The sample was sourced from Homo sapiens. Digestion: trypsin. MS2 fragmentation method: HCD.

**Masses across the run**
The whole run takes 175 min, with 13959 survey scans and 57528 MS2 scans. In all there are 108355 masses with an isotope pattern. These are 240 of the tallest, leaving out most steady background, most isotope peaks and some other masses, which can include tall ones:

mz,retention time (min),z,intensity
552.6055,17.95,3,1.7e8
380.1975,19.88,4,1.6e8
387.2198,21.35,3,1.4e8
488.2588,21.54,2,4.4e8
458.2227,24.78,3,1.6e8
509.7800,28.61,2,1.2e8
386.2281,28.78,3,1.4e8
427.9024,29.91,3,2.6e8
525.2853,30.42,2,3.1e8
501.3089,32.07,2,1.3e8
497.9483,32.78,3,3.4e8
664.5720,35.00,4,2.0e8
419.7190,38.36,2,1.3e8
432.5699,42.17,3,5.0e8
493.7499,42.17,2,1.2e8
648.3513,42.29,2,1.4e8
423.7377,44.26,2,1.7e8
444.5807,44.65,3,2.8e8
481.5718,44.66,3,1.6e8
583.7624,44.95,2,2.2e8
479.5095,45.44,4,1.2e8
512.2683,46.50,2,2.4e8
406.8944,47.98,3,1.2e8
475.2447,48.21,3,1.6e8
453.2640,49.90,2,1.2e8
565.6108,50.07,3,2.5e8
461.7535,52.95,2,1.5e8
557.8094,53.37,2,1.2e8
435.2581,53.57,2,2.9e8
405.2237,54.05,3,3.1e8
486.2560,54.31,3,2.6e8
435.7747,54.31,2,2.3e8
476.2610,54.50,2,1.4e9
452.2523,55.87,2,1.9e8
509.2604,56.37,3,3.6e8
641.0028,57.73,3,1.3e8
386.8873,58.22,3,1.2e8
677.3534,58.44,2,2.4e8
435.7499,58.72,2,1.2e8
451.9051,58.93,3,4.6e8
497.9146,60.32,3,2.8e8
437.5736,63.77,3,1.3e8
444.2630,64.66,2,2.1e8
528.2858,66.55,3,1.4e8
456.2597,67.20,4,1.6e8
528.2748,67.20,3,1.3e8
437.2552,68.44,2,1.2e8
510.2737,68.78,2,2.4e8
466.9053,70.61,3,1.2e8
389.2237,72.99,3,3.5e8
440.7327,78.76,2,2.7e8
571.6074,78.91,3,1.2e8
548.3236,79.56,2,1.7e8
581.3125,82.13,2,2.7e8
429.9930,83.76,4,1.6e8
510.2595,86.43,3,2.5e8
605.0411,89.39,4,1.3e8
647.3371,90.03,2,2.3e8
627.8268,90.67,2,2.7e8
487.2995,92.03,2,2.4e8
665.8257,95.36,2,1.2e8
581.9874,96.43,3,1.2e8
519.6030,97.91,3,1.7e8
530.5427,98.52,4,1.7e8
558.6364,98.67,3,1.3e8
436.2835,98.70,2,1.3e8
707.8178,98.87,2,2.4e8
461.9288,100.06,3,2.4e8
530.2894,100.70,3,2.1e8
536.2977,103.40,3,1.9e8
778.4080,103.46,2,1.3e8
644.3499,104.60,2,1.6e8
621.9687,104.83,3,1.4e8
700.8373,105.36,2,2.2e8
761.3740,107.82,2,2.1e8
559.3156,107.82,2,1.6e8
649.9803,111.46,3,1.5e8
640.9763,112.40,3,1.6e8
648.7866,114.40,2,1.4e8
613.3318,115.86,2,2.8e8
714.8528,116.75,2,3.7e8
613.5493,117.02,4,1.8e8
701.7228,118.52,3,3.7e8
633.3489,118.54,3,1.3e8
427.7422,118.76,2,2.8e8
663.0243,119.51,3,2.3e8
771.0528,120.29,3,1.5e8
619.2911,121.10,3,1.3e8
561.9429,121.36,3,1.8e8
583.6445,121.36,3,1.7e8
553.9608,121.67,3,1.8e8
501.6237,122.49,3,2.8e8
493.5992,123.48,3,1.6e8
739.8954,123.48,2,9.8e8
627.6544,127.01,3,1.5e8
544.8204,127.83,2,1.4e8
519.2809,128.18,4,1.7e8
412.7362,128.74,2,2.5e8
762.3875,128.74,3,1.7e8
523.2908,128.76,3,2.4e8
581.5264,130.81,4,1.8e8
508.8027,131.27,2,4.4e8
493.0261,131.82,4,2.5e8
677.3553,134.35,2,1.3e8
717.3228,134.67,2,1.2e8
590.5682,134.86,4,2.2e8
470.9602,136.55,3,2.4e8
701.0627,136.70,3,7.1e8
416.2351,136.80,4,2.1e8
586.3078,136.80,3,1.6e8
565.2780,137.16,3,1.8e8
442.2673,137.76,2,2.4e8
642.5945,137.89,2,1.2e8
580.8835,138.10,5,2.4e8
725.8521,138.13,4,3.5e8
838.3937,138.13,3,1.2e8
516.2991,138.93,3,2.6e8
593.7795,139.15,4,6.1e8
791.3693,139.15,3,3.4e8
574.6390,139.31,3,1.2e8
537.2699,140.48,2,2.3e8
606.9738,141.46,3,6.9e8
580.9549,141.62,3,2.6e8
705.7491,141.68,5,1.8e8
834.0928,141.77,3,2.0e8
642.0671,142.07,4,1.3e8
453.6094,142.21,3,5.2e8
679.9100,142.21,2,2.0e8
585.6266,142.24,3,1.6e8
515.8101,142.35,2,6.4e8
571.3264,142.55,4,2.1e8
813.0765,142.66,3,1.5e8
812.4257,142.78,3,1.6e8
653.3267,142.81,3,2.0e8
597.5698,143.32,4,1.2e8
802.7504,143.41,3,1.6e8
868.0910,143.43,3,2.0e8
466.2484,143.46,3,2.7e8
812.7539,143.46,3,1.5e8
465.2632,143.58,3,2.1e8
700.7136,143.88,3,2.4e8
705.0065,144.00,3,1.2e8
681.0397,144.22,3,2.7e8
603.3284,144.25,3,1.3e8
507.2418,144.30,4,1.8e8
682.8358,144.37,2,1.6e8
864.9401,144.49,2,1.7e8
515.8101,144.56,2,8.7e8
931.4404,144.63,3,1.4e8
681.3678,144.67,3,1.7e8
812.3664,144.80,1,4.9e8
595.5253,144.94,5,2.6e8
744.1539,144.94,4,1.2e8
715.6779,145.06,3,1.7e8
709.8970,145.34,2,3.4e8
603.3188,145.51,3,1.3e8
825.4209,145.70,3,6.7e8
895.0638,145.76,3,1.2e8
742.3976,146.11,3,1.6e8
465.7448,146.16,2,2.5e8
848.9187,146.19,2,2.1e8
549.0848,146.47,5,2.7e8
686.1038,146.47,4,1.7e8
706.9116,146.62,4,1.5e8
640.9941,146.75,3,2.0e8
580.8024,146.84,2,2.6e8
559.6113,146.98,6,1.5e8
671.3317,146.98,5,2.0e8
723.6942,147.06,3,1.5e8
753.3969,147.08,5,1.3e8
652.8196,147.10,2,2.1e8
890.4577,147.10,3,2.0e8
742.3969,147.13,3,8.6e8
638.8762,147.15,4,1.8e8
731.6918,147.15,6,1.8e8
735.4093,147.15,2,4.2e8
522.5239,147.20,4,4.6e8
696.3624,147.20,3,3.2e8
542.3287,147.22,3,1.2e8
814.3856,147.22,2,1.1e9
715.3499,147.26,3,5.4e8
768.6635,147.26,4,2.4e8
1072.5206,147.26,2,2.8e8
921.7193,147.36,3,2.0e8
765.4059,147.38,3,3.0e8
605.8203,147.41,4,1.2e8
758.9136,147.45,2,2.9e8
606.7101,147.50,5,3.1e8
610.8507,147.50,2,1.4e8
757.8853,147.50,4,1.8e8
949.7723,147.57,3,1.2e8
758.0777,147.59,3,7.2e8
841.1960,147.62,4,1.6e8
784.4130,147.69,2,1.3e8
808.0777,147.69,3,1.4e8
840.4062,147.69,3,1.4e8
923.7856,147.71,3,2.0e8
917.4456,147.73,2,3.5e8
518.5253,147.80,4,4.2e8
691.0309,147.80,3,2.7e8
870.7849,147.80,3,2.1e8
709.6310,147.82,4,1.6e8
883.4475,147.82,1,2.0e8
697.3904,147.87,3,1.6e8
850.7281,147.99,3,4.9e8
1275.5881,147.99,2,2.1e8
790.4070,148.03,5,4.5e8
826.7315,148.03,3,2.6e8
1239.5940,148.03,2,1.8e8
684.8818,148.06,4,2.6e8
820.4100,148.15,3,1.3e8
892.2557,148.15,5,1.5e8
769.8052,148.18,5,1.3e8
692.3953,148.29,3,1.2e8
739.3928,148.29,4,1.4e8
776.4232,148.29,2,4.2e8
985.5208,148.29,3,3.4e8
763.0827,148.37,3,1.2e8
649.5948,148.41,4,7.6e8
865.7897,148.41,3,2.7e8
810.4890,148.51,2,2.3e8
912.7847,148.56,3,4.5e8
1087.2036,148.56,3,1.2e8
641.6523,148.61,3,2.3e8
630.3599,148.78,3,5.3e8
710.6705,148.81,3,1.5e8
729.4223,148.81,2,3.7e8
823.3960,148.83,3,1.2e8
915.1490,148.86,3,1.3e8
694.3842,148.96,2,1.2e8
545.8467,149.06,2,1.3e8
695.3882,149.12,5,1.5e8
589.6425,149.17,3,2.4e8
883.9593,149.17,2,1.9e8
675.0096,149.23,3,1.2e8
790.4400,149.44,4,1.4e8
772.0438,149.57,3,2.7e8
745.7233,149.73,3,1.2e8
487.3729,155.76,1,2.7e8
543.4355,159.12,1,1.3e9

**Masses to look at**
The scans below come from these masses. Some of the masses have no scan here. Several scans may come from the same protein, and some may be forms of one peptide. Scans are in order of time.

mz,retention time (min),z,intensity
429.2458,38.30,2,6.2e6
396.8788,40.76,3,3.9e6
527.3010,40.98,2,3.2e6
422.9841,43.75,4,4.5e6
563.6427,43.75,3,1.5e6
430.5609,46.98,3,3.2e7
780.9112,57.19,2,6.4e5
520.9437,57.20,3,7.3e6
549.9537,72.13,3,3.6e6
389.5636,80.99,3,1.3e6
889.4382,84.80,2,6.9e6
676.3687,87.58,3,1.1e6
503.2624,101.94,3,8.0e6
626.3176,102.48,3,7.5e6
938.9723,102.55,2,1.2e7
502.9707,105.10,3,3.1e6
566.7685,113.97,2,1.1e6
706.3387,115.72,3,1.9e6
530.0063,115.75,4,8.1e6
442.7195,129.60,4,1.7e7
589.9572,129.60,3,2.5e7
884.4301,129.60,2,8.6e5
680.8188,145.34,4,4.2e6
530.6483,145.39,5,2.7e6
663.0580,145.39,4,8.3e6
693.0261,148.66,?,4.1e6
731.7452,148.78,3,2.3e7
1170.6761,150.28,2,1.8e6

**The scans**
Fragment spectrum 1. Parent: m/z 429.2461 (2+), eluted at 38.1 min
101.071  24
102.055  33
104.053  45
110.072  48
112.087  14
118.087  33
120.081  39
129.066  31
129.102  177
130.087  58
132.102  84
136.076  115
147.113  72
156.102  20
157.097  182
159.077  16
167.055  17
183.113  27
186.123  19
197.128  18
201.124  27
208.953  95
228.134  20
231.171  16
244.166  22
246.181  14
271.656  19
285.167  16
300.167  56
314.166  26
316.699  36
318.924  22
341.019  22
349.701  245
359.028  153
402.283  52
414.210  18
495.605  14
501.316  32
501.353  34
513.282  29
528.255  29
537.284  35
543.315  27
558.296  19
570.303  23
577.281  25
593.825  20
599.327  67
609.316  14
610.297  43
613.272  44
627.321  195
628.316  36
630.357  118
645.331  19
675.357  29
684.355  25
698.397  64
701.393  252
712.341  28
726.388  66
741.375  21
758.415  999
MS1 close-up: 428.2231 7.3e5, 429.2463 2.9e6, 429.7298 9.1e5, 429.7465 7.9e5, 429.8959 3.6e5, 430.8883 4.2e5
Leading candidate: VGAERNVL
Conf.: very strong
Alternative assignments: none close
Labelled peaks: 101.071 -> internal GA-CO | 102.055 -> Imm-E | 112.087 -> Imm-R-NH3 | 129.066 -> internal GA | 129.102 -> a2 | 132.102 -> y1 | 157.097 -> b2 | 228.134 -> b3 | 231.171 -> y2 | 314.166 -> b6++ | 414.210 -> internal GAER | 501.316 -> y4 | 513.282 -> b5 | 599.327 -> a6 | 609.316 -> b6-H2O | 610.297 -> b6-NH3 | 627.321 -> b6 | 630.357 -> y5 | 698.397 -> a7 | 701.393 -> y6 | 726.388 -> b7 | 758.415 -> y7

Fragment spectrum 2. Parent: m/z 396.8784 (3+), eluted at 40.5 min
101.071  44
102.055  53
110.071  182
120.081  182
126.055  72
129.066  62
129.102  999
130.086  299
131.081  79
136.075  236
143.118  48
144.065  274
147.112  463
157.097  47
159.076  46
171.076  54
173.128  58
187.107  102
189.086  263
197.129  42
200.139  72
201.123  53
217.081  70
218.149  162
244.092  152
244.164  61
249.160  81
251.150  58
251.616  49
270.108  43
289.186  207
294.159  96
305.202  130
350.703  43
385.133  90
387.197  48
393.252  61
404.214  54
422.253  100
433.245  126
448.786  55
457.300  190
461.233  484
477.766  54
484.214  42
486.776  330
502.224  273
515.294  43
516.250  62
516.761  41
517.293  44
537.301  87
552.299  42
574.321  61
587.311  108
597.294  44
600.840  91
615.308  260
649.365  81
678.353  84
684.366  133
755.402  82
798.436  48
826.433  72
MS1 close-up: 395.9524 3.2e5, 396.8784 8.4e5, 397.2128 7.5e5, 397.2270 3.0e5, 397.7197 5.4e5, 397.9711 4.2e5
Leading candidate: DTERLIGDAAK
Conf.: very strong
Alternative assignments: none close
Labelled peaks: 102.055 -> Imm-E | 129.102 -> y1-H2O | 130.086 -> y1-NH3 | 147.112 -> y1 | 189.086 -> a2 | 200.139 -> y2-H2O | 201.123 -> y2-NH3 | 217.081 -> b2 | 218.149 -> y2 | 244.092 -> internal GDA | 251.616 -> b4++ | 289.186 -> y3 | 387.197 -> internal TER | 404.214 -> y4 | 422.253 -> y8++ | 461.233 -> y5 | 477.766 -> y9-H2O++ | 484.214 -> b4-H2O | 486.776 -> y9++ | 502.224 -> b4 | 537.301 -> y10++ | 574.321 -> y6 | 587.311 -> a5 | 597.294 -> b5-H2O | 615.308 -> b5

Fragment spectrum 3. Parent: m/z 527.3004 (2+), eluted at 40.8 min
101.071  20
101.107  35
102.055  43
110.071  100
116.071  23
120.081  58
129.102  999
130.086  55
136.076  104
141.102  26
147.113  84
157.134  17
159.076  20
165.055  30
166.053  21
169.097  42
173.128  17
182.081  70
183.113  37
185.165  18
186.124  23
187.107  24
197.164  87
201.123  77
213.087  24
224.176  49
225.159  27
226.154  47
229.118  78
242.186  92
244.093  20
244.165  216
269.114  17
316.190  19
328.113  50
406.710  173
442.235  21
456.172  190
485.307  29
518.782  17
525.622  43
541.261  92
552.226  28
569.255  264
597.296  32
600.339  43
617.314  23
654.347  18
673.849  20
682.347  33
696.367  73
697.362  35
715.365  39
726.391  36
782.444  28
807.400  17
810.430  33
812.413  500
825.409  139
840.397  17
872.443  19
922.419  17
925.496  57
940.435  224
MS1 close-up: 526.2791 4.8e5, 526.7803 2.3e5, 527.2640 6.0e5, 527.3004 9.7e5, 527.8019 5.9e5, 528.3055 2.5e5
Leading candidate: KLPDDQIPK
Conf.: very strong
Alternative assignments: none close
Labelled peaks: 101.071 -> Imm-Q | 101.107 -> a1 | 129.102 -> y1-H2O | 130.086 -> y1-NH3 | 147.113 -> y1 | 224.176 -> b2-H2O | 225.159 -> b2-NH3 | 226.154 -> y2-H2O | 242.186 -> b2 | 244.165 -> y2 | 328.113 -> internal PDD | 406.710 -> y7++ | 456.172 -> internal PDDQ | 485.307 -> y4 | 518.782 -> precursor-NH3++ | 569.255 -> internal PDDQI | 600.339 -> y5 | 715.365 -> y6 | 782.444 -> a7 | 810.430 -> b7 | 812.413 -> y7 | 925.496 -> y8

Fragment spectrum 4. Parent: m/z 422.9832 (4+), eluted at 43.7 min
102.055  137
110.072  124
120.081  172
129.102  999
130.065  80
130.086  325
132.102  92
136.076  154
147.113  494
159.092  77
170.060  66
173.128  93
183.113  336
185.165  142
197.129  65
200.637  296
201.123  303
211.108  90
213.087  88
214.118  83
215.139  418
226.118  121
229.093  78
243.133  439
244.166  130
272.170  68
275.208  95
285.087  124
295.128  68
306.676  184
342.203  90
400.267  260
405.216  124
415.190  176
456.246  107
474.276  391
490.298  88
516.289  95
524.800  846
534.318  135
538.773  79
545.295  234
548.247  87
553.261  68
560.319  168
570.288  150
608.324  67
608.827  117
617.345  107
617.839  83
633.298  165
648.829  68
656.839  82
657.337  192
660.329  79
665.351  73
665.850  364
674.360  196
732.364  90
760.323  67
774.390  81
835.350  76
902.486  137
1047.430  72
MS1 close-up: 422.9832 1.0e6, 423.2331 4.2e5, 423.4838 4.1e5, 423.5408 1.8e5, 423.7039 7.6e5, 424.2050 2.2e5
Leading candidate: IEVNNATARVMTNKK
Conf.: very strong
Alternative assignments: none close
Labelled peaks: 102.055 -> Imm-E | 129.102 -> y1-H2O | 130.086 -> y1-NH3 | 147.113 -> y1 | 214.118 -> internal VN | 215.139 -> a2 | 229.093 -> internal NN | 243.133 -> b2 | 275.208 -> y2 | 342.203 -> b3 | 456.246 -> b4 | 474.276 -> y8++ | 490.298 -> y4 | 516.289 -> y9-NH3++ | 524.800 -> y9++ | 553.261 -> b5-NH3 | 560.319 -> y10++ | 570.288 -> b5 | 608.827 -> y11-NH3++ | 617.345 -> y11++ | 665.351 -> y12-H2O++ | 665.850 -> y12-NH3++ | 674.360 -> y12++

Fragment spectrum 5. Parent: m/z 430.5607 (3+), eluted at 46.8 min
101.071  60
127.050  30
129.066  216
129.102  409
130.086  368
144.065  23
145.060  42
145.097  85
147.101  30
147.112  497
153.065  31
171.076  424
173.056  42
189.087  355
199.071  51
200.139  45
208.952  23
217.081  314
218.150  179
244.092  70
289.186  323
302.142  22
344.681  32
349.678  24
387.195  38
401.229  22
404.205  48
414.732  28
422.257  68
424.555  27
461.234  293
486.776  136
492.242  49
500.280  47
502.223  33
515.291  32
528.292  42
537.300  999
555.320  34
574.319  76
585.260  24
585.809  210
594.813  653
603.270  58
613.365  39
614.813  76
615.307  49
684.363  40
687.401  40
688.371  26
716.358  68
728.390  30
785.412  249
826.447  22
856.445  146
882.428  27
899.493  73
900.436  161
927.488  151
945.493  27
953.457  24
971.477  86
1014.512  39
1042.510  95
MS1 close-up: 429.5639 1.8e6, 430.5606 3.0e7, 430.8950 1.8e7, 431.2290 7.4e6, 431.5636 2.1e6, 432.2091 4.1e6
Against scan 2, the neutral mass is about 101.05 Da heavier. Recurring here: scan 2's y1, y2, y3, y5, y6, y8++, y9++ and y10++. Shifted by that mass, divided by the ion's charge: scan 2's b4 to 603.270 (b5 here), b4++ to 302.142 (b5++ here), b5 to 716.358 (b6 here).
Leading candidate: TDTERLIGDAAK
Conf.: very strong
Alternative assignments: none close
Labelled peaks: 129.102 -> y1-H2O | 130.086 -> y1-NH3 | 145.060 -> internal GD-CO | 145.097 -> y3++ | 147.112 -> y1 | 173.056 -> internal GD | 189.087 -> a2 | 199.071 -> b2-H2O | 200.139 -> y2-H2O | 217.081 -> b2 | 218.150 -> y2 | 244.092 -> internal GDA | 289.186 -> y3 | 302.142 -> b5++ | 349.678 -> b6-H2O++ | 387.195 -> internal TER | 422.257 -> y8++ | 424.555 -> precursor-H2O+++ | 461.234 -> y5 | 486.776 -> y9++ | 492.242 -> b9-H2O++ | 500.280 -> internal TERL | 502.223 -> internal DTER | 528.292 -> y10-H2O++ | 537.300 -> y10++ | 574.319 -> y6 | 585.260 -> b5-H2O | 585.809 -> y11-H2O++ | 594.813 -> y11++ | 603.270 -> b5 | 687.401 -> y7 | 716.358 -> b6

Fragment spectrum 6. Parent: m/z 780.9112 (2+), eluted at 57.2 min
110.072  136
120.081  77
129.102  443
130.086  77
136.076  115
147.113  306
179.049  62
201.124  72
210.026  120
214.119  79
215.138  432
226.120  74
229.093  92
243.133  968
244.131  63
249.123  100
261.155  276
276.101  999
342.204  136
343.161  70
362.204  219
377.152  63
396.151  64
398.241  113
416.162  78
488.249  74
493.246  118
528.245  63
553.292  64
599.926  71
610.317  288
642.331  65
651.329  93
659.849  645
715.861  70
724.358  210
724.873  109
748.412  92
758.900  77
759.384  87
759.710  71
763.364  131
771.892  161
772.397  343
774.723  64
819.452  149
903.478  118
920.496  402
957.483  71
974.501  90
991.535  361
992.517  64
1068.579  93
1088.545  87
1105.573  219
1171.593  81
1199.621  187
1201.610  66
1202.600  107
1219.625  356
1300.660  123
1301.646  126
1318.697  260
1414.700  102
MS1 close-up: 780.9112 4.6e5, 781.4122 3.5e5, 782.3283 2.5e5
Compared with scan 4, this peptide measures about 128.10 Da lighter. The peaks in common include scan 4's b2, b3 and y1. Moved by the same mass, divided by the ion's charge: scan 4's y4 to 362.204 (y3 here), y11++ to 553.292 (y10++ here), y12++ to 610.317 (y11++ here).
Leading candidate: IEVNNATARVMTNK
Conf.: very strong
Alternative assignments: none close
Labelled peaks: 129.102 -> y1-H2O | 130.086 -> y1-NH3 | 147.113 -> y1 | 214.119 -> internal VN | 215.138 -> a2 | 229.093 -> internal NN | 243.133 -> b2 | 244.131 -> y2-NH3 | 261.155 -> y2 | 342.204 -> b3 | 343.161 -> internal EVN | 362.204 -> y3 | 493.246 -> y4 | 553.292 -> y10++ | 610.317 -> y11++ | 642.331 -> b12-NH3++ | 651.329 -> y12-NH3++ | 659.849 -> y12++ | 715.861 -> y13-NH3++ | 724.358 -> y13++ | 748.412 -> y6 | 771.892 -> precursor-H2O++ | 772.397 -> precursor-NH3++ | 819.452 -> y7 | 903.478 -> y8-NH3 | 920.496 -> y8 | 974.501 -> y9-NH3 | 991.535 -> y9 | 1068.579 -> b10 | 1088.545 -> y10-NH3 | 1105.573 -> y10 | 1199.621 -> b11 | 1201.610 -> y11-H2O | 1202.600 -> y11-NH3 | 1219.625 -> y11 | 1300.660 -> b12 | 1301.646 -> y12-NH3 | 1318.697 -> y12 | 1414.700 -> b13

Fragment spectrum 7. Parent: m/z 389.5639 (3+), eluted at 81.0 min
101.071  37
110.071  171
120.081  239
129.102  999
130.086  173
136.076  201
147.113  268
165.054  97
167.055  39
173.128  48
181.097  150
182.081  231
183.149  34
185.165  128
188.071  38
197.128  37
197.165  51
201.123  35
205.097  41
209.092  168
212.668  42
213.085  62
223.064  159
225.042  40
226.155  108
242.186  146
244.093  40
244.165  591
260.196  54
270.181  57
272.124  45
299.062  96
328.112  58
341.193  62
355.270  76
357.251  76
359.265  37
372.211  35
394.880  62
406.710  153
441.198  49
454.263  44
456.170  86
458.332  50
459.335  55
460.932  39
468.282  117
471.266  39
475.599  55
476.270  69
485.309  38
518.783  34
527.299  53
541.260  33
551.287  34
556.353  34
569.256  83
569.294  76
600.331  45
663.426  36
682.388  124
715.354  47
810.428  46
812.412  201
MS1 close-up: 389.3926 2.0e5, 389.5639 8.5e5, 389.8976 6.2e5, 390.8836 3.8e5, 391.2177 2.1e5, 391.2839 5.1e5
Relative to scan 3, the neutral mass is about 113.08 Da heavier. The peaks in common include scan 3's y1, y2, y4, y5, y6, y7 and y7++. Moved by the same mass: scan 3's b2 to 355.270 (b3 here).
Leading candidate: IKLPDDQIPK
Conf.: very strong
Alternative assignments: none close
Labelled peaks: 101.071 -> Imm-Q | 129.102 -> y1-H2O | 130.086 -> y1-NH3 | 147.113 -> y1 | 226.155 -> y2-H2O | 242.186 -> b2 | 244.165 -> y2 | 328.112 -> internal PDD | 355.270 -> b3 | 357.251 -> y3 | 406.710 -> y7++ | 441.198 -> internal LPDD | 454.263 -> internal KLPD | 456.170 -> internal PDDQ | 468.282 -> y4-NH3 | 485.309 -> y4 | 518.783 -> y9-NH3++ | 527.299 -> y9++ | 569.256 -> internal PDDQI | 600.331 -> y5 | 715.354 -> y6 | 810.428 -> b7 | 812.412 -> y7

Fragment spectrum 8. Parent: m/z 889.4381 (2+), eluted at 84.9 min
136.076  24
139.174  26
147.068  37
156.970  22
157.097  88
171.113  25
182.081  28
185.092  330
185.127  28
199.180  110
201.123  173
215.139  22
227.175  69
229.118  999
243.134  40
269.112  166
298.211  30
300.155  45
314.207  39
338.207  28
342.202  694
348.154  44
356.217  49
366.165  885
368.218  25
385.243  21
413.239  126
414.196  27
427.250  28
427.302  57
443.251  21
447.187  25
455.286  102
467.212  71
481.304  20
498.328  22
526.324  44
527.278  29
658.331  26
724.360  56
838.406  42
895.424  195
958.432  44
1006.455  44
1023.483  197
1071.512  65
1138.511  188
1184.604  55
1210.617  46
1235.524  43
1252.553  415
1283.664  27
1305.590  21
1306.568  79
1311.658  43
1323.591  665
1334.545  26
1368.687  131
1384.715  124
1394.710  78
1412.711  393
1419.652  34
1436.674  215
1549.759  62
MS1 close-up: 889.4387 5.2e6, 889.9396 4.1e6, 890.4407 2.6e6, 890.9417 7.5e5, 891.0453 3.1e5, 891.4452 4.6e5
Leading candidate: VEIIANDQGNRTTPSY
Conf.: moderate
Alternative assignments: VEILANDQGNRTTPSY, very weak
I/L variants: identical fragment masses.
Labelled peaks for the leading candidate: 136.076 -> Imm-Y | 157.097 -> internal PS-CO | 182.081 -> y1 | 185.092 -> internal PS | 185.127 -> internal IA | 199.180 -> internal II-CO | 201.123 -> a2 | 215.139 -> internal EI-CO | 227.175 -> internal II | 229.118 -> b2 | 243.134 -> internal EI | 269.112 -> y2 | 298.211 -> internal IIA | 300.155 -> internal TTP | 314.207 -> a3 | 338.207 -> internal EII-H2O | 342.202 -> b3 | 348.154 -> y3-H2O | 356.217 -> internal EII | 366.165 -> y3 | 414.196 -> internal IAND | 455.286 -> b4 | 467.212 -> y4 | 498.328 -> a5 | 526.324 -> b5 | 724.360 -> y6 | 838.406 -> y7 | 895.424 -> y8 | 1006.455 -> y9-NH3 | 1023.483 -> y9 | 1138.511 -> y10 | 1210.617 -> b11 | 1235.524 -> y11-NH3 | 1252.553 -> y11 | 1283.664 -> a12 | 1305.590 -> y12-H2O | 1306.568 -> y12-NH3 | 1311.658 -> b12 | 1323.591 -> y12 | 1384.715 -> a13 | 1394.710 -> b13-H2O | 1412.711 -> b13 | 1419.652 -> y13-NH3 | 1436.674 -> y13 | 1549.759 -> y14

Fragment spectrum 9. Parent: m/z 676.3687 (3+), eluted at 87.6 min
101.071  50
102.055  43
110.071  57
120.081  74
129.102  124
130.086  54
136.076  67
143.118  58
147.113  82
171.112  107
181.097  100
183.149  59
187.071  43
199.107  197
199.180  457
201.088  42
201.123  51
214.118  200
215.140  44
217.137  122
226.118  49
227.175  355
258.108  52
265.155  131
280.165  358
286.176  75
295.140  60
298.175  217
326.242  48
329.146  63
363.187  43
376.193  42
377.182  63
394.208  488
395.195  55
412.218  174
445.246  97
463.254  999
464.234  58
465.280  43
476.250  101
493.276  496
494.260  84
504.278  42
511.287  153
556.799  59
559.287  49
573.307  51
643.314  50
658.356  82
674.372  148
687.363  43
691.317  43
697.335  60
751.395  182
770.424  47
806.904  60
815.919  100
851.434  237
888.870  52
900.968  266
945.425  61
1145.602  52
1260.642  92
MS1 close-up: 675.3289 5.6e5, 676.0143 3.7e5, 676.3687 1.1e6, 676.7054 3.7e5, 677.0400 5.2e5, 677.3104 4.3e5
Leading candidate: IIVAEGAIDTQNKPITSEK
Conf.: very strong
Alternative assignments: none close
Labelled peaks: 101.071 -> Imm-Q | 102.055 -> Imm-E | 129.102 -> y1-H2O | 130.086 -> y1-NH3 | 147.113 -> y1 | 199.180 -> a2 | 227.175 -> b2 | 258.108 -> internal AEG | 326.242 -> b3 | 329.146 -> internal AEGA | 363.187 -> y3 | 464.234 -> y4 | 573.307 -> y10++ | 674.372 -> y6 | 687.363 -> y12++ | 751.395 -> y14++ | 806.904 -> y15-H2O++ | 815.919 -> y15++ | 851.434 -> y16++ | 900.968 -> y17++ | 1260.642 -> y11

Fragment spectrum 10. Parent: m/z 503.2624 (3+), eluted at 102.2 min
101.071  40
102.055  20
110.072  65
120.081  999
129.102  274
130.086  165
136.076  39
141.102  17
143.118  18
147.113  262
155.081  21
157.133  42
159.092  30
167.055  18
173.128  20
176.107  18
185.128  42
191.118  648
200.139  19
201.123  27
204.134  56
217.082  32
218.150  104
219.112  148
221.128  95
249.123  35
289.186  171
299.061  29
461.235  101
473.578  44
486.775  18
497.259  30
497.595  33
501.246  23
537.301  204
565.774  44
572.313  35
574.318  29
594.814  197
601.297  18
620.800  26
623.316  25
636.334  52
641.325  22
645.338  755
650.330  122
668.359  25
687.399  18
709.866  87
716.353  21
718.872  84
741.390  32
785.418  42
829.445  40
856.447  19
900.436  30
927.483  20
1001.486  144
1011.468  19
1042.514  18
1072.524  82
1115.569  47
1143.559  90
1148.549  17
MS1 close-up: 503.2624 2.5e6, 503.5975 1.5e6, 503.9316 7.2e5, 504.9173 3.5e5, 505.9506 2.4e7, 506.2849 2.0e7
Relative to scan 5, this peptide measures about 218.11 Da heavier. The peaks in common include scan 5's y2, y3, y5, y6, y7, y9++, y10++ and y11++.
Leading candidate: AFTDTERLIGDAAK
Conf.: very strong
Alternative assignments: none close
Labelled peaks: 102.055 -> Imm-E | 120.081 -> Imm-F | 129.102 -> y1-H2O | 130.086 -> y1-NH3 | 147.113 -> y1 | 191.118 -> a2 | 200.139 -> y2-H2O | 201.123 -> y2-NH3 | 217.082 -> internal TD | 218.150 -> y2 | 219.112 -> b2 | 221.128 -> internal FT-CO | 249.123 -> internal FT | 289.186 -> y3 | 461.235 -> y5 | 486.775 -> y9++ | 497.259 -> precursor-H2O+++ | 497.595 -> precursor-H2O+++ isotope | 537.301 -> y10++ | 574.318 -> y6 | 594.814 -> y11++ | 601.297 -> b11-H2O++ | 636.334 -> y12-H2O++ | 645.338 -> y12++ | 687.399 -> y7 | 709.866 -> y13-H2O++ | 718.872 -> y13++

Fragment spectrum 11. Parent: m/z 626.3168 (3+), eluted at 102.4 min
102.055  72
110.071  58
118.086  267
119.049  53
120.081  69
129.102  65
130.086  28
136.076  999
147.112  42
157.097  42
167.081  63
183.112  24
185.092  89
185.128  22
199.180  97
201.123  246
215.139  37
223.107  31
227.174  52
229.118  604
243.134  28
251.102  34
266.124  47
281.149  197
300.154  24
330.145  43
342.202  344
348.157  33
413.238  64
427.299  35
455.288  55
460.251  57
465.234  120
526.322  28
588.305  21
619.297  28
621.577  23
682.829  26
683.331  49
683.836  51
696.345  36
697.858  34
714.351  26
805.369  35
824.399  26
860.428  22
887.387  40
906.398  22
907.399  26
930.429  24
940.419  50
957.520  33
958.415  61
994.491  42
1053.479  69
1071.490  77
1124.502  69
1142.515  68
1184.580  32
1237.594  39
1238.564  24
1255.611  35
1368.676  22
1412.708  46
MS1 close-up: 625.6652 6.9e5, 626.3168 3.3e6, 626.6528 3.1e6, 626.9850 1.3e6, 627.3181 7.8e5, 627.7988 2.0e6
Leading candidate: VEIIANDQGNRTTPSYV
Conf.: moderate
Alternative assignments: VEILANDQGNRTTPSYV, very weak
I/L variants: identical fragment masses.
Labelled peaks for the leading candidate: 102.055 -> Imm-E | 118.086 -> y1 | 136.076 -> Imm-Y | 157.097 -> internal PS-CO | 167.081 -> internal PS-H2O | 185.092 -> internal PS | 185.128 -> internal IA | 199.180 -> internal II-CO | 201.123 -> a2 | 215.139 -> internal EI-CO | 223.107 -> internal SY-CO | 227.174 -> internal II | 229.118 -> b2 | 243.134 -> internal EI | 251.102 -> internal SY | 281.149 -> y2 | 300.154 -> internal TTP | 330.145 -> internal PSY-H2O | 342.202 -> b3 | 348.157 -> internal PSY | 455.288 -> b4 | 465.234 -> y4 | 526.322 -> b5 | 619.297 -> y11++ | 697.858 -> b13-H2O++ | 994.491 -> y9 | 1412.708 -> b13

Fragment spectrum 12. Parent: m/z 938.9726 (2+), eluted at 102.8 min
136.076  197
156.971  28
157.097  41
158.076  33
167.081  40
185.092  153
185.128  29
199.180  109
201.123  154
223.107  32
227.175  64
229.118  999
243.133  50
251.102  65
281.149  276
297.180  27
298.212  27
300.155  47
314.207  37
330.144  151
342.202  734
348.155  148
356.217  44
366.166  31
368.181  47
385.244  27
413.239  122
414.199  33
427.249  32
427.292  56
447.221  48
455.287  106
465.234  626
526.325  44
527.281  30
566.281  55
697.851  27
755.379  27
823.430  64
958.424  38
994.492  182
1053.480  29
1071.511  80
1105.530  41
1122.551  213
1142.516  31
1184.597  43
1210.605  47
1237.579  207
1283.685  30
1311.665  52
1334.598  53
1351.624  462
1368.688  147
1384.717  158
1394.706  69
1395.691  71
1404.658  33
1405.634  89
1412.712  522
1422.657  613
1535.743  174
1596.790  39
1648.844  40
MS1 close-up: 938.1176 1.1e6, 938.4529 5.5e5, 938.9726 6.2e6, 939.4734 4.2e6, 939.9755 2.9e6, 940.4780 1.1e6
Leading candidate: VEIIANDQGNRTTPSYV
Conf.: moderate
Alternative assignments: VEILANDQGNRTTPSYV, very weak
I/L variants: identical fragment masses.
Labelled peaks for the leading candidate: 136.076 -> Imm-Y | 157.097 -> internal PS-CO | 167.081 -> internal PS-H2O | 185.092 -> internal PS | 185.128 -> internal IA | 199.180 -> internal II-CO | 201.123 -> a2 | 223.107 -> internal SY-CO | 227.175 -> internal II | 229.118 -> b2 | 243.133 -> internal EI | 251.102 -> internal SY | 281.149 -> y2 | 298.212 -> internal IIA | 300.155 -> internal TTP | 314.207 -> a3 | 330.144 -> internal PSY-H2O | 342.202 -> b3 | 348.155 -> internal PSY | 356.217 -> internal EII | 368.181 -> y3 | 414.199 -> internal IAND | 427.292 -> a4 | 447.221 -> y4-H2O | 455.287 -> b4 | 465.234 -> y4 | 526.325 -> b5 | 566.281 -> y5 | 697.851 -> b13-H2O++ | 823.430 -> y7 | 994.492 -> y9 | 1105.530 -> y10-NH3 | 1122.551 -> y10 | 1210.605 -> b11 | 1237.579 -> y11 | 1311.665 -> b12 | 1334.598 -> y12-NH3 | 1351.624 -> y12 | 1384.717 -> a13 | 1394.706 -> b13-H2O | 1395.691 -> b13-NH3 | 1404.658 -> y13-H2O | 1405.634 -> y13-NH3 | 1412.712 -> b13 | 1422.657 -> y13 | 1535.743 -> y14 | 1596.790 -> b15

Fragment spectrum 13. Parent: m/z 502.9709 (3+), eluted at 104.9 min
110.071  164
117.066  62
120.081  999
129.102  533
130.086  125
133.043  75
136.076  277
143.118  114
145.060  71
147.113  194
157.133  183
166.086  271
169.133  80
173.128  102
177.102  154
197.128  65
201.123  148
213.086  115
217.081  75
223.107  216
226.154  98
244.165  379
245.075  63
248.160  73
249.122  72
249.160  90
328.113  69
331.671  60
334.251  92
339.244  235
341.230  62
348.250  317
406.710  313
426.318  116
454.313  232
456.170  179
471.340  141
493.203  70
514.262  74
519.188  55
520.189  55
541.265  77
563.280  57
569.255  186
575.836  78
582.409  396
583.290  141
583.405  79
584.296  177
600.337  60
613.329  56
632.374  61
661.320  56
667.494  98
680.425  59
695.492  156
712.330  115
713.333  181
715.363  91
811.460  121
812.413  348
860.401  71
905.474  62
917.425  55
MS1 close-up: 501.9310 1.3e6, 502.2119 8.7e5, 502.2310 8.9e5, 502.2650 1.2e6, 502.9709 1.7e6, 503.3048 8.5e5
Relative to scan 7, this peptide measures about 340.22 Da heavier. Recurring here: scan 7's y1, y2, y5, y6, y7 and y7++. Moved by the same mass: that scan's b2 to 582.409 (b5 here), b3 to 695.492 (b6 here).
Leading candidate: RLAIKLPDDQIPK
Conf.: very strong
Alternative assignments: none close
Labelled peaks: 129.102 -> y1-H2O | 130.086 -> y1-NH3 | 147.113 -> y1 | 226.154 -> y2-H2O | 244.165 -> y2 | 328.113 -> internal PDD | 339.244 -> b6-H2O++ | 341.230 -> b3 | 348.250 -> b6++ | 406.710 -> y7++ | 426.318 -> a4 | 454.313 -> b4 | 456.170 -> internal PDDQ | 569.255 -> internal PDDQI | 575.836 -> b10++ | 582.409 -> b5 | 600.337 -> y5 | 632.374 -> b11++ | 667.494 -> a6 | 695.492 -> b6 | 715.363 -> y6 | 812.413 -> y7

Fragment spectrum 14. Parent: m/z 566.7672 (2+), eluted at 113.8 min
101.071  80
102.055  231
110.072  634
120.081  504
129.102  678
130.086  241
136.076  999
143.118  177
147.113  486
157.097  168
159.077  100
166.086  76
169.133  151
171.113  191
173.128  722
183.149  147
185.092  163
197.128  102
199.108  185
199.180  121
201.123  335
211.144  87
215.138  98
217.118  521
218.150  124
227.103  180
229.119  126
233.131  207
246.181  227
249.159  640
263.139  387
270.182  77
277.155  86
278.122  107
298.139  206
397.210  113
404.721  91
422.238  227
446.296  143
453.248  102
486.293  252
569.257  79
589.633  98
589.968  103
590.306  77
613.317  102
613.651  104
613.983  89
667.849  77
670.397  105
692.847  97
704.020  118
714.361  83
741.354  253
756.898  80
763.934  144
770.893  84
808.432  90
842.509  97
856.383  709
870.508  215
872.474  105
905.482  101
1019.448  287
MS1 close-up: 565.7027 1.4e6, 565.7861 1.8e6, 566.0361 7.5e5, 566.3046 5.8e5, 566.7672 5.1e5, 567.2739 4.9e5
Leading candidate: IYDGFDGFAK
Conf.: very strong
Alternative assignments: none close
Labelled peaks: 120.081 -> Imm-F | 129.102 -> y1-H2O | 130.086 -> y1-NH3 | 136.076 -> Imm-Y | 147.113 -> y1 | 201.123 -> y2-NH3 | 218.150 -> y2 | 249.159 -> a2 | 277.155 -> b2 | 422.238 -> y4 | 741.354 -> y7 | 856.383 -> y8 | 1019.448 -> y9

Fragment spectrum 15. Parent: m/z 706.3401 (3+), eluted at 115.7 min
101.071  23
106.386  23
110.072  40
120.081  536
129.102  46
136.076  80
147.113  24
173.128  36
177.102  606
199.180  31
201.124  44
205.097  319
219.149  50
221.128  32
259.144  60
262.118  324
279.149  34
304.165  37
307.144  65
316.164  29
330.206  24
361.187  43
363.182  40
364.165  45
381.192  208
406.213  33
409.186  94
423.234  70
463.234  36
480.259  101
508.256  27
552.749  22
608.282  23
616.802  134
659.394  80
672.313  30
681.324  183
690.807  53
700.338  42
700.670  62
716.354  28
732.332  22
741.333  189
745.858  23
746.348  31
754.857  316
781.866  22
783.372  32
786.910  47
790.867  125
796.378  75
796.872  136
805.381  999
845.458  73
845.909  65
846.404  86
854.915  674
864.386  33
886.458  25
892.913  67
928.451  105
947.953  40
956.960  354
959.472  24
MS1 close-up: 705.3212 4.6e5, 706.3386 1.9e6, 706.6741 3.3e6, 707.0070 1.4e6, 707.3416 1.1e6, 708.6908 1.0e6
Leading candidate: GFGFVTFENSADADRAREK
Conf.: very strong
Alternative assignments: none close
Labelled peaks: 120.081 -> Imm-F | 129.102 -> y1-H2O | 147.113 -> y1 | 173.128 -> internal VT-CO | 177.102 -> a2 | 201.124 -> internal VT | 205.097 -> b2 | 262.118 -> b3 | 304.165 -> internal GFV | 381.192 -> a4 | 409.186 -> b4 | 423.234 -> y7++ | 480.259 -> a5 | 508.256 -> b5 | 616.802 -> y11++ | 659.394 -> y5 | 672.313 -> y12-H2O++ | 681.324 -> y12++ | 700.338 -> precursor-H2O+++ | 700.670 -> precursor-NH3+++ | 745.858 -> y13-H2O++ | 746.348 -> y13-NH3++ | 754.857 -> y13++ | 796.378 -> y14-H2O++ | 796.872 -> y14-NH3++ | 805.381 -> y14++ | 845.458 -> y7 | 845.909 -> y15-H2O++ | 846.404 -> y15-NH3++ | 854.915 -> y15++ | 928.451 -> y16++ | 947.953 -> y17-H2O++ | 956.960 -> y17++

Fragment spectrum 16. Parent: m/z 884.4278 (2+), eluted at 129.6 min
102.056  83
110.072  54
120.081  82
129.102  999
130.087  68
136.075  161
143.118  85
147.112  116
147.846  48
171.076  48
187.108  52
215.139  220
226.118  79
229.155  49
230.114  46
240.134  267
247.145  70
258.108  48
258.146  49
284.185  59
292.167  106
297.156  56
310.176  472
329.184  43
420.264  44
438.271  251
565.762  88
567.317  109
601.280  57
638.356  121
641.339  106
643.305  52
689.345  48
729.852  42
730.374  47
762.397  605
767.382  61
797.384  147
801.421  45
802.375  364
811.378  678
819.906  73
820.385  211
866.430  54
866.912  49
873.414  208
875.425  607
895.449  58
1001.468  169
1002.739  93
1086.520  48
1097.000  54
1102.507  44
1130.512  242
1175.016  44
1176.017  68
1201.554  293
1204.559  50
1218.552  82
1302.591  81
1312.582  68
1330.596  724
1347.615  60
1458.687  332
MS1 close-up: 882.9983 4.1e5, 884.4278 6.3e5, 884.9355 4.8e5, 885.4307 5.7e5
Leading candidate: EDIERMVQEAEKYK
Conf.: very strong
Alternative assignments: none close
Labelled peaks: 102.056 -> a1 | 129.102 -> y1-H2O | 130.087 -> y1-NH3 | 136.075 -> Imm-Y | 147.112 -> y1 | 230.114 -> internal QE-CO | 240.134 -> internal EK-H2O | 258.108 -> internal QE | 258.146 -> internal EK | 292.167 -> y2-H2O | 310.176 -> y2 | 329.184 -> internal AEK | 420.264 -> y3-H2O | 438.271 -> y3 | 565.762 -> b9++ | 567.317 -> y4 | 601.280 -> b10++ | 638.356 -> y5 | 641.339 -> y10++ | 643.305 -> b5 | 729.852 -> b12++ | 762.397 -> y12++ | 767.382 -> y6 | 802.375 -> b13-H2O++ | 811.378 -> b13++ | 819.906 -> y13++ | 873.414 -> b7 | 875.425 -> precursor-H2O++ | 895.449 -> y7 | 1001.468 -> b8 | 1130.512 -> b9 | 1201.554 -> b10 | 1312.582 -> b11-H2O | 1330.596 -> b11 | 1458.687 -> b12

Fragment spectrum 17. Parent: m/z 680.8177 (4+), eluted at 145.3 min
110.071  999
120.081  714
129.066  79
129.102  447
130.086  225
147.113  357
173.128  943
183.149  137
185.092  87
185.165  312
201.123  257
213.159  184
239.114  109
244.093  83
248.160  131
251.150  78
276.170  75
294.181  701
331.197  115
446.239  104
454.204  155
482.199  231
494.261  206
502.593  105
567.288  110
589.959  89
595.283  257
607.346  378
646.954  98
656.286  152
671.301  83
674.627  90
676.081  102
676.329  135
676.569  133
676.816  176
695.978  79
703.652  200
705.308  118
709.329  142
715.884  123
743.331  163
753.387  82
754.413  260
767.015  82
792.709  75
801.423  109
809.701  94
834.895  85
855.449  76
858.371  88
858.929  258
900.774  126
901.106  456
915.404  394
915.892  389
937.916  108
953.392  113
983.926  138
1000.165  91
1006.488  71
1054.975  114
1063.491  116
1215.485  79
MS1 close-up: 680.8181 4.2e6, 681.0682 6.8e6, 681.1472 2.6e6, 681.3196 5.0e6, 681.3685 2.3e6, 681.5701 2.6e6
Leading candidate: AGDTHLGGEDFDNRMVNHFIAEFK
Conf.: very strong
Alternative assignments: none close
Labelled peaks: 110.071 -> Imm-H | 120.081 -> Imm-F | 129.066 -> b2 | 129.102 -> y1-H2O | 130.086 -> y1-NH3 | 147.113 -> y1 | 239.114 -> internal TH | 244.093 -> b3 | 251.150 -> internal HL | 276.170 -> y2-H2O | 294.181 -> y2 | 446.239 -> y7++ | 454.204 -> a5 | 482.199 -> b5 | 494.261 -> y4 | 502.593 -> y12+++ | 567.288 -> a6 | 589.959 -> y14+++ | 595.283 -> b6 | 607.346 -> y5 | 656.286 -> b18+++ | 705.308 -> b19+++ | 709.329 -> b8 | 753.387 -> y12++ | 754.413 -> y6 | 792.709 -> y20+++ | 809.701 -> b22+++ | 858.371 -> b16++ | 915.404 -> b17++ | 953.392 -> b10 | 983.926 -> b18++ | 1054.975 -> y18-NH3++ | 1063.491 -> y18++ | 1215.485 -> b12

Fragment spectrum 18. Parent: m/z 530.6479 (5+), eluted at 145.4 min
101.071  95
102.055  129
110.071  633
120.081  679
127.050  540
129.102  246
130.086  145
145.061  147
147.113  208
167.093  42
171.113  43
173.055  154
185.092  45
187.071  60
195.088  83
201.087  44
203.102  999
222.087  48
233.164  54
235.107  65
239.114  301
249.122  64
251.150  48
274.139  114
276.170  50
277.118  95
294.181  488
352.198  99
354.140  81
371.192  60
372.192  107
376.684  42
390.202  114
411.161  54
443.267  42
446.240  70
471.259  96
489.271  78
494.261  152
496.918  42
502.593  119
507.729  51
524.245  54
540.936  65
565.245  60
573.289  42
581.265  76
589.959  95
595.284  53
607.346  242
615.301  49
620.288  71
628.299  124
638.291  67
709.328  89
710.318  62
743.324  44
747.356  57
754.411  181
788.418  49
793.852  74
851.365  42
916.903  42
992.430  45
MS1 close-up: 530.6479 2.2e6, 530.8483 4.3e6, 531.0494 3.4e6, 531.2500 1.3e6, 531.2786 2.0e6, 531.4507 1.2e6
Relative to scan 17, the neutral mass is about 71.04 Da lighter. Recurring here: scan 17's y1, y2, y4, y5, y6, y7++, y12+++ and y14+++. Shifted by that mass: that scan's b3 to 173.055 (b2 here), b5 to 411.161 (b4 here), b6 to 524.245 (b5 here), b8 to 638.291 (b7 here).
Leading candidate: GDTHLGGEDFDNRMVNHFIAEFK
Conf.: very strong
Alternative assignments: none close
Labelled peaks: 102.055 -> Imm-E | 110.071 -> Imm-H | 120.081 -> Imm-F | 129.102 -> y1-H2O | 130.086 -> y1-NH3 | 145.061 -> a2 | 147.113 -> y1 | 171.113 -> internal LG | 173.055 -> b2 | 187.071 -> internal GE | 201.087 -> internal AE | 239.114 -> internal TH | 249.122 -> internal EF-CO | 251.150 -> internal HL | 276.170 -> y2-H2O | 277.118 -> internal EF | 294.181 -> y2 | 352.198 -> internal THL | 354.140 -> internal DTH | 411.161 -> b4 | 446.240 -> y7++ | 494.261 -> y4 | 502.593 -> y12+++ | 524.245 -> b5 | 540.936 -> y13+++ | 581.265 -> b6 | 589.959 -> y14+++ | 607.346 -> y5 | 628.299 -> y15+++ | 638.291 -> b7 | 709.328 -> y18+++ | 754.411 -> y6

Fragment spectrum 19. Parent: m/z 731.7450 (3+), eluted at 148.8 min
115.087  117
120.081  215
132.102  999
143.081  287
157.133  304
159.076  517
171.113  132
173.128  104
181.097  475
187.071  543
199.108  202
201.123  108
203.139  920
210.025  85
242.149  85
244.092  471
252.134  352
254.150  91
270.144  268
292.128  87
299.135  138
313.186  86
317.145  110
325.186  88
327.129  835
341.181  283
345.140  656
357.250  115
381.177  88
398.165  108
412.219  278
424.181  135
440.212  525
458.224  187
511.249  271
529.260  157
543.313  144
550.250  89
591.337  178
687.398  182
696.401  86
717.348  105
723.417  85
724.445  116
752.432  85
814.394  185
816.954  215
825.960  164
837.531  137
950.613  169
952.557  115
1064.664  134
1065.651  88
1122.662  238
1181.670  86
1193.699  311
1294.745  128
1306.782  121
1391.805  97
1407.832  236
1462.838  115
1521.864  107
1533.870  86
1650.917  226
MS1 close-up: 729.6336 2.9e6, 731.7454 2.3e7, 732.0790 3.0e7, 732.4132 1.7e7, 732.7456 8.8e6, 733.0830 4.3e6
Leading candidate: DAGTIAGLNVLRIINEPTAAAI
Conf.: very strong
Alternative assignments: none close
Labelled peaks: 115.087 -> internal AA-CO | 132.102 -> y1 | 143.081 -> internal AA | 159.076 -> a2 | 171.113 -> internal GL | 181.097 -> internal PT-H2O | 187.071 -> b2 | 199.108 -> internal PT | 203.139 -> y2 | 242.149 -> internal IAG | 244.092 -> b3 | 252.134 -> internal PTA-H2O | 270.144 -> internal PTA | 317.145 -> a4 | 327.129 -> b4-H2O | 341.181 -> internal PTAA | 345.140 -> b4 | 412.219 -> internal PTAAA | 440.212 -> b5-H2O | 458.224 -> b5 | 511.249 -> b6-H2O | 529.260 -> b6 | 543.313 -> y6 | 591.337 -> b12++ | 752.432 -> b15-H2O++ | 816.954 -> b16-H2O++ | 825.960 -> b16++ | 1181.670 -> b12 | 1294.745 -> b13 | 1407.832 -> b14 | 1521.864 -> b15 | 1650.917 -> b16

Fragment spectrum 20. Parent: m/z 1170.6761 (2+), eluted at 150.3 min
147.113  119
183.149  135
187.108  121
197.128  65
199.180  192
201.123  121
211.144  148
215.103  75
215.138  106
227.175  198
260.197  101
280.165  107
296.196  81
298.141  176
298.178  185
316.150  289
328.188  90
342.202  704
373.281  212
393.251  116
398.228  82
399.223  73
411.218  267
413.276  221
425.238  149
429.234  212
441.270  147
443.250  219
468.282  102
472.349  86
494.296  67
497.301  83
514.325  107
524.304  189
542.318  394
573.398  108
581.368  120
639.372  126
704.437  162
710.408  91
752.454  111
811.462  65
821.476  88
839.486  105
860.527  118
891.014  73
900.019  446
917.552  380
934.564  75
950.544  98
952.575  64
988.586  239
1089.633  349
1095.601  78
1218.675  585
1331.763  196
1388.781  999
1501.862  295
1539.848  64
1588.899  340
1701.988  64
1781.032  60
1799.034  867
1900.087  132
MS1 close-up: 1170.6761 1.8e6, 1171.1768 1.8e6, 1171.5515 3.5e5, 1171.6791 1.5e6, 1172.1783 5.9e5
Leading candidate: LLDVTPLSLGIETAGGVMTVLIK
Conf.: very strong
Alternative assignments: none close
Labelled peaks: 147.113 -> y1 | 183.149 -> internal PL-CO | 187.108 -> internal DV-CO | 199.180 -> a2 | 201.123 -> internal VT | 211.144 -> internal PL | 215.103 -> internal DV | 227.175 -> b2 | 260.197 -> y2 | 280.165 -> internal VTP-H2O | 298.141 -> internal DVT-H2O | 298.178 -> internal VTP | 316.150 -> internal DVT | 328.188 -> internal LDV | 342.202 -> b3 | 373.281 -> y3 | 399.223 -> internal TPLS | 413.276 -> a4 | 429.234 -> internal LDVT | 441.270 -> b4 | 468.282 -> internal PLSLG | 472.349 -> y4 | 514.325 -> a5 | 524.304 -> b5-H2O | 542.318 -> b5 | 573.398 -> y5 | 581.368 -> internal PLSLGI | 639.372 -> b6 | 704.437 -> y6 | 752.454 -> b7 | 821.476 -> b8-H2O | 839.486 -> b8 | 860.527 -> y8 | 891.014 -> y18-H2O++ | 900.019 -> y18++ | 917.552 -> y9 | 934.564 -> b9-H2O | 950.544 -> y19++ | 952.575 -> b9 | 988.586 -> y10 | 1089.633 -> y11 | 1218.675 -> y12 | 1331.763 -> y13 | 1388.781 -> y14 | 1501.862 -> y15 | 1588.899 -> y16 | 1701.988 -> y17 | 1781.032 -> y18-H2O | 1799.034 -> y18 | 1900.087 -> y19

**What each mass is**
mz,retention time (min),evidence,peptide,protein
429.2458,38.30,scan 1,VGAERNVL,HSPA8
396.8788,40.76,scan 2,DTERLIGDAAK,HSPA8 (or a close relative)
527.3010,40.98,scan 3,KLPDDQIPK,PFKP
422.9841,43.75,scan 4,IEVNNATARVMTNKK,RBFOX1 (or a close relative)
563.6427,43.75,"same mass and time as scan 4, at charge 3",IEVNNATARVMTNKK,RBFOX1 (or a close relative)
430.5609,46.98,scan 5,TDTERLIGDAAK,HSPA8 (or a close relative)
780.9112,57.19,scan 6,IEVNNATARVMTNK,RBFOX1 (or a close relative)
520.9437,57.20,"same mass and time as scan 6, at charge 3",IEVNNATARVMTNK,RBFOX1 (or a close relative)
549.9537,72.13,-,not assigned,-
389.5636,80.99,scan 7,IKLPDDQIPK,PFKP
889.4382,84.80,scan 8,VEIIANDQGNRTTPSY (I or L uncertain),HSPA8 (or a close relative)
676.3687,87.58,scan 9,IIVAEGAIDTQNKPITSEK,PFKP
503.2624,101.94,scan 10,AFTDTERLIGDAAK,HSPA8 (or a close relative)
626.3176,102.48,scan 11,VEIIANDQGNRTTPSYV (I or L uncertain),HSPA8 (or a close relative)
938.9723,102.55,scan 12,VEIIANDQGNRTTPSYV (I or L uncertain),HSPA8 (or a close relative)
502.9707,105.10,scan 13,RLAIKLPDDQIPK,PFKP
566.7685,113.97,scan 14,IYDGFDGFAK,PFKP
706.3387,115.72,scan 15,GFGFVTFENSADADRAREK,RBFOX1 (or a close relative)
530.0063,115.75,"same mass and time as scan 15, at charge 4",GFGFVTFENSADADRAREK,RBFOX1 (or a close relative)
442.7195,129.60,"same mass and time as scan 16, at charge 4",EDIERMVQEAEKYK,HSPA8
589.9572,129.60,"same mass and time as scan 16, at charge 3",EDIERMVQEAEKYK,HSPA8
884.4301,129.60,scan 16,EDIERMVQEAEKYK,HSPA8
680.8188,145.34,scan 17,AGDTHLGGEDFDNRMVNHFIAEFK,HSPA8
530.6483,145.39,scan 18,GDTHLGGEDFDNRMVNHFIAEFK,HSPA8
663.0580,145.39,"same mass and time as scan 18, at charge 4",GDTHLGGEDFDNRMVNHFIAEFK,HSPA8
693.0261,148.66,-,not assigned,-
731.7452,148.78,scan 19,DAGTIAGLNVLRIINEPTAAAI,HSPA8
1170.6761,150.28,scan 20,LLDVTPLSLGIETAGGVMTVLIK,HSPA8

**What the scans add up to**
- Scans 1, 2, 5, 8, 10, 11, 12, 16, 17, 18, 19 and 20: 11 peptides of Heat shock cognate 71 kDa protein (HSPA8, P11142). These scans cover residues 26-56, 160-181, 189-196, 223-246, 393-415 and 513-526 of its 646 residues. 5 of the peptides could also come from a close relative.
- Scans 3, 7, 9, 13 and 14: 5 peptides of ATP-dependent 6-phosphofructokinase, platelet type (PFKP, Q01813). These scans cover residues 269-287, 396-408 and 446-455 of its 784 residues.
- Scans 4, 6 and 15: 3 peptides of RNA binding protein fox-1 homolog 1 (RBFOX1, Q9NWB1). These scans cover residues 157-175 and 186-200 of its 397 residues. Each could also come from a close relative.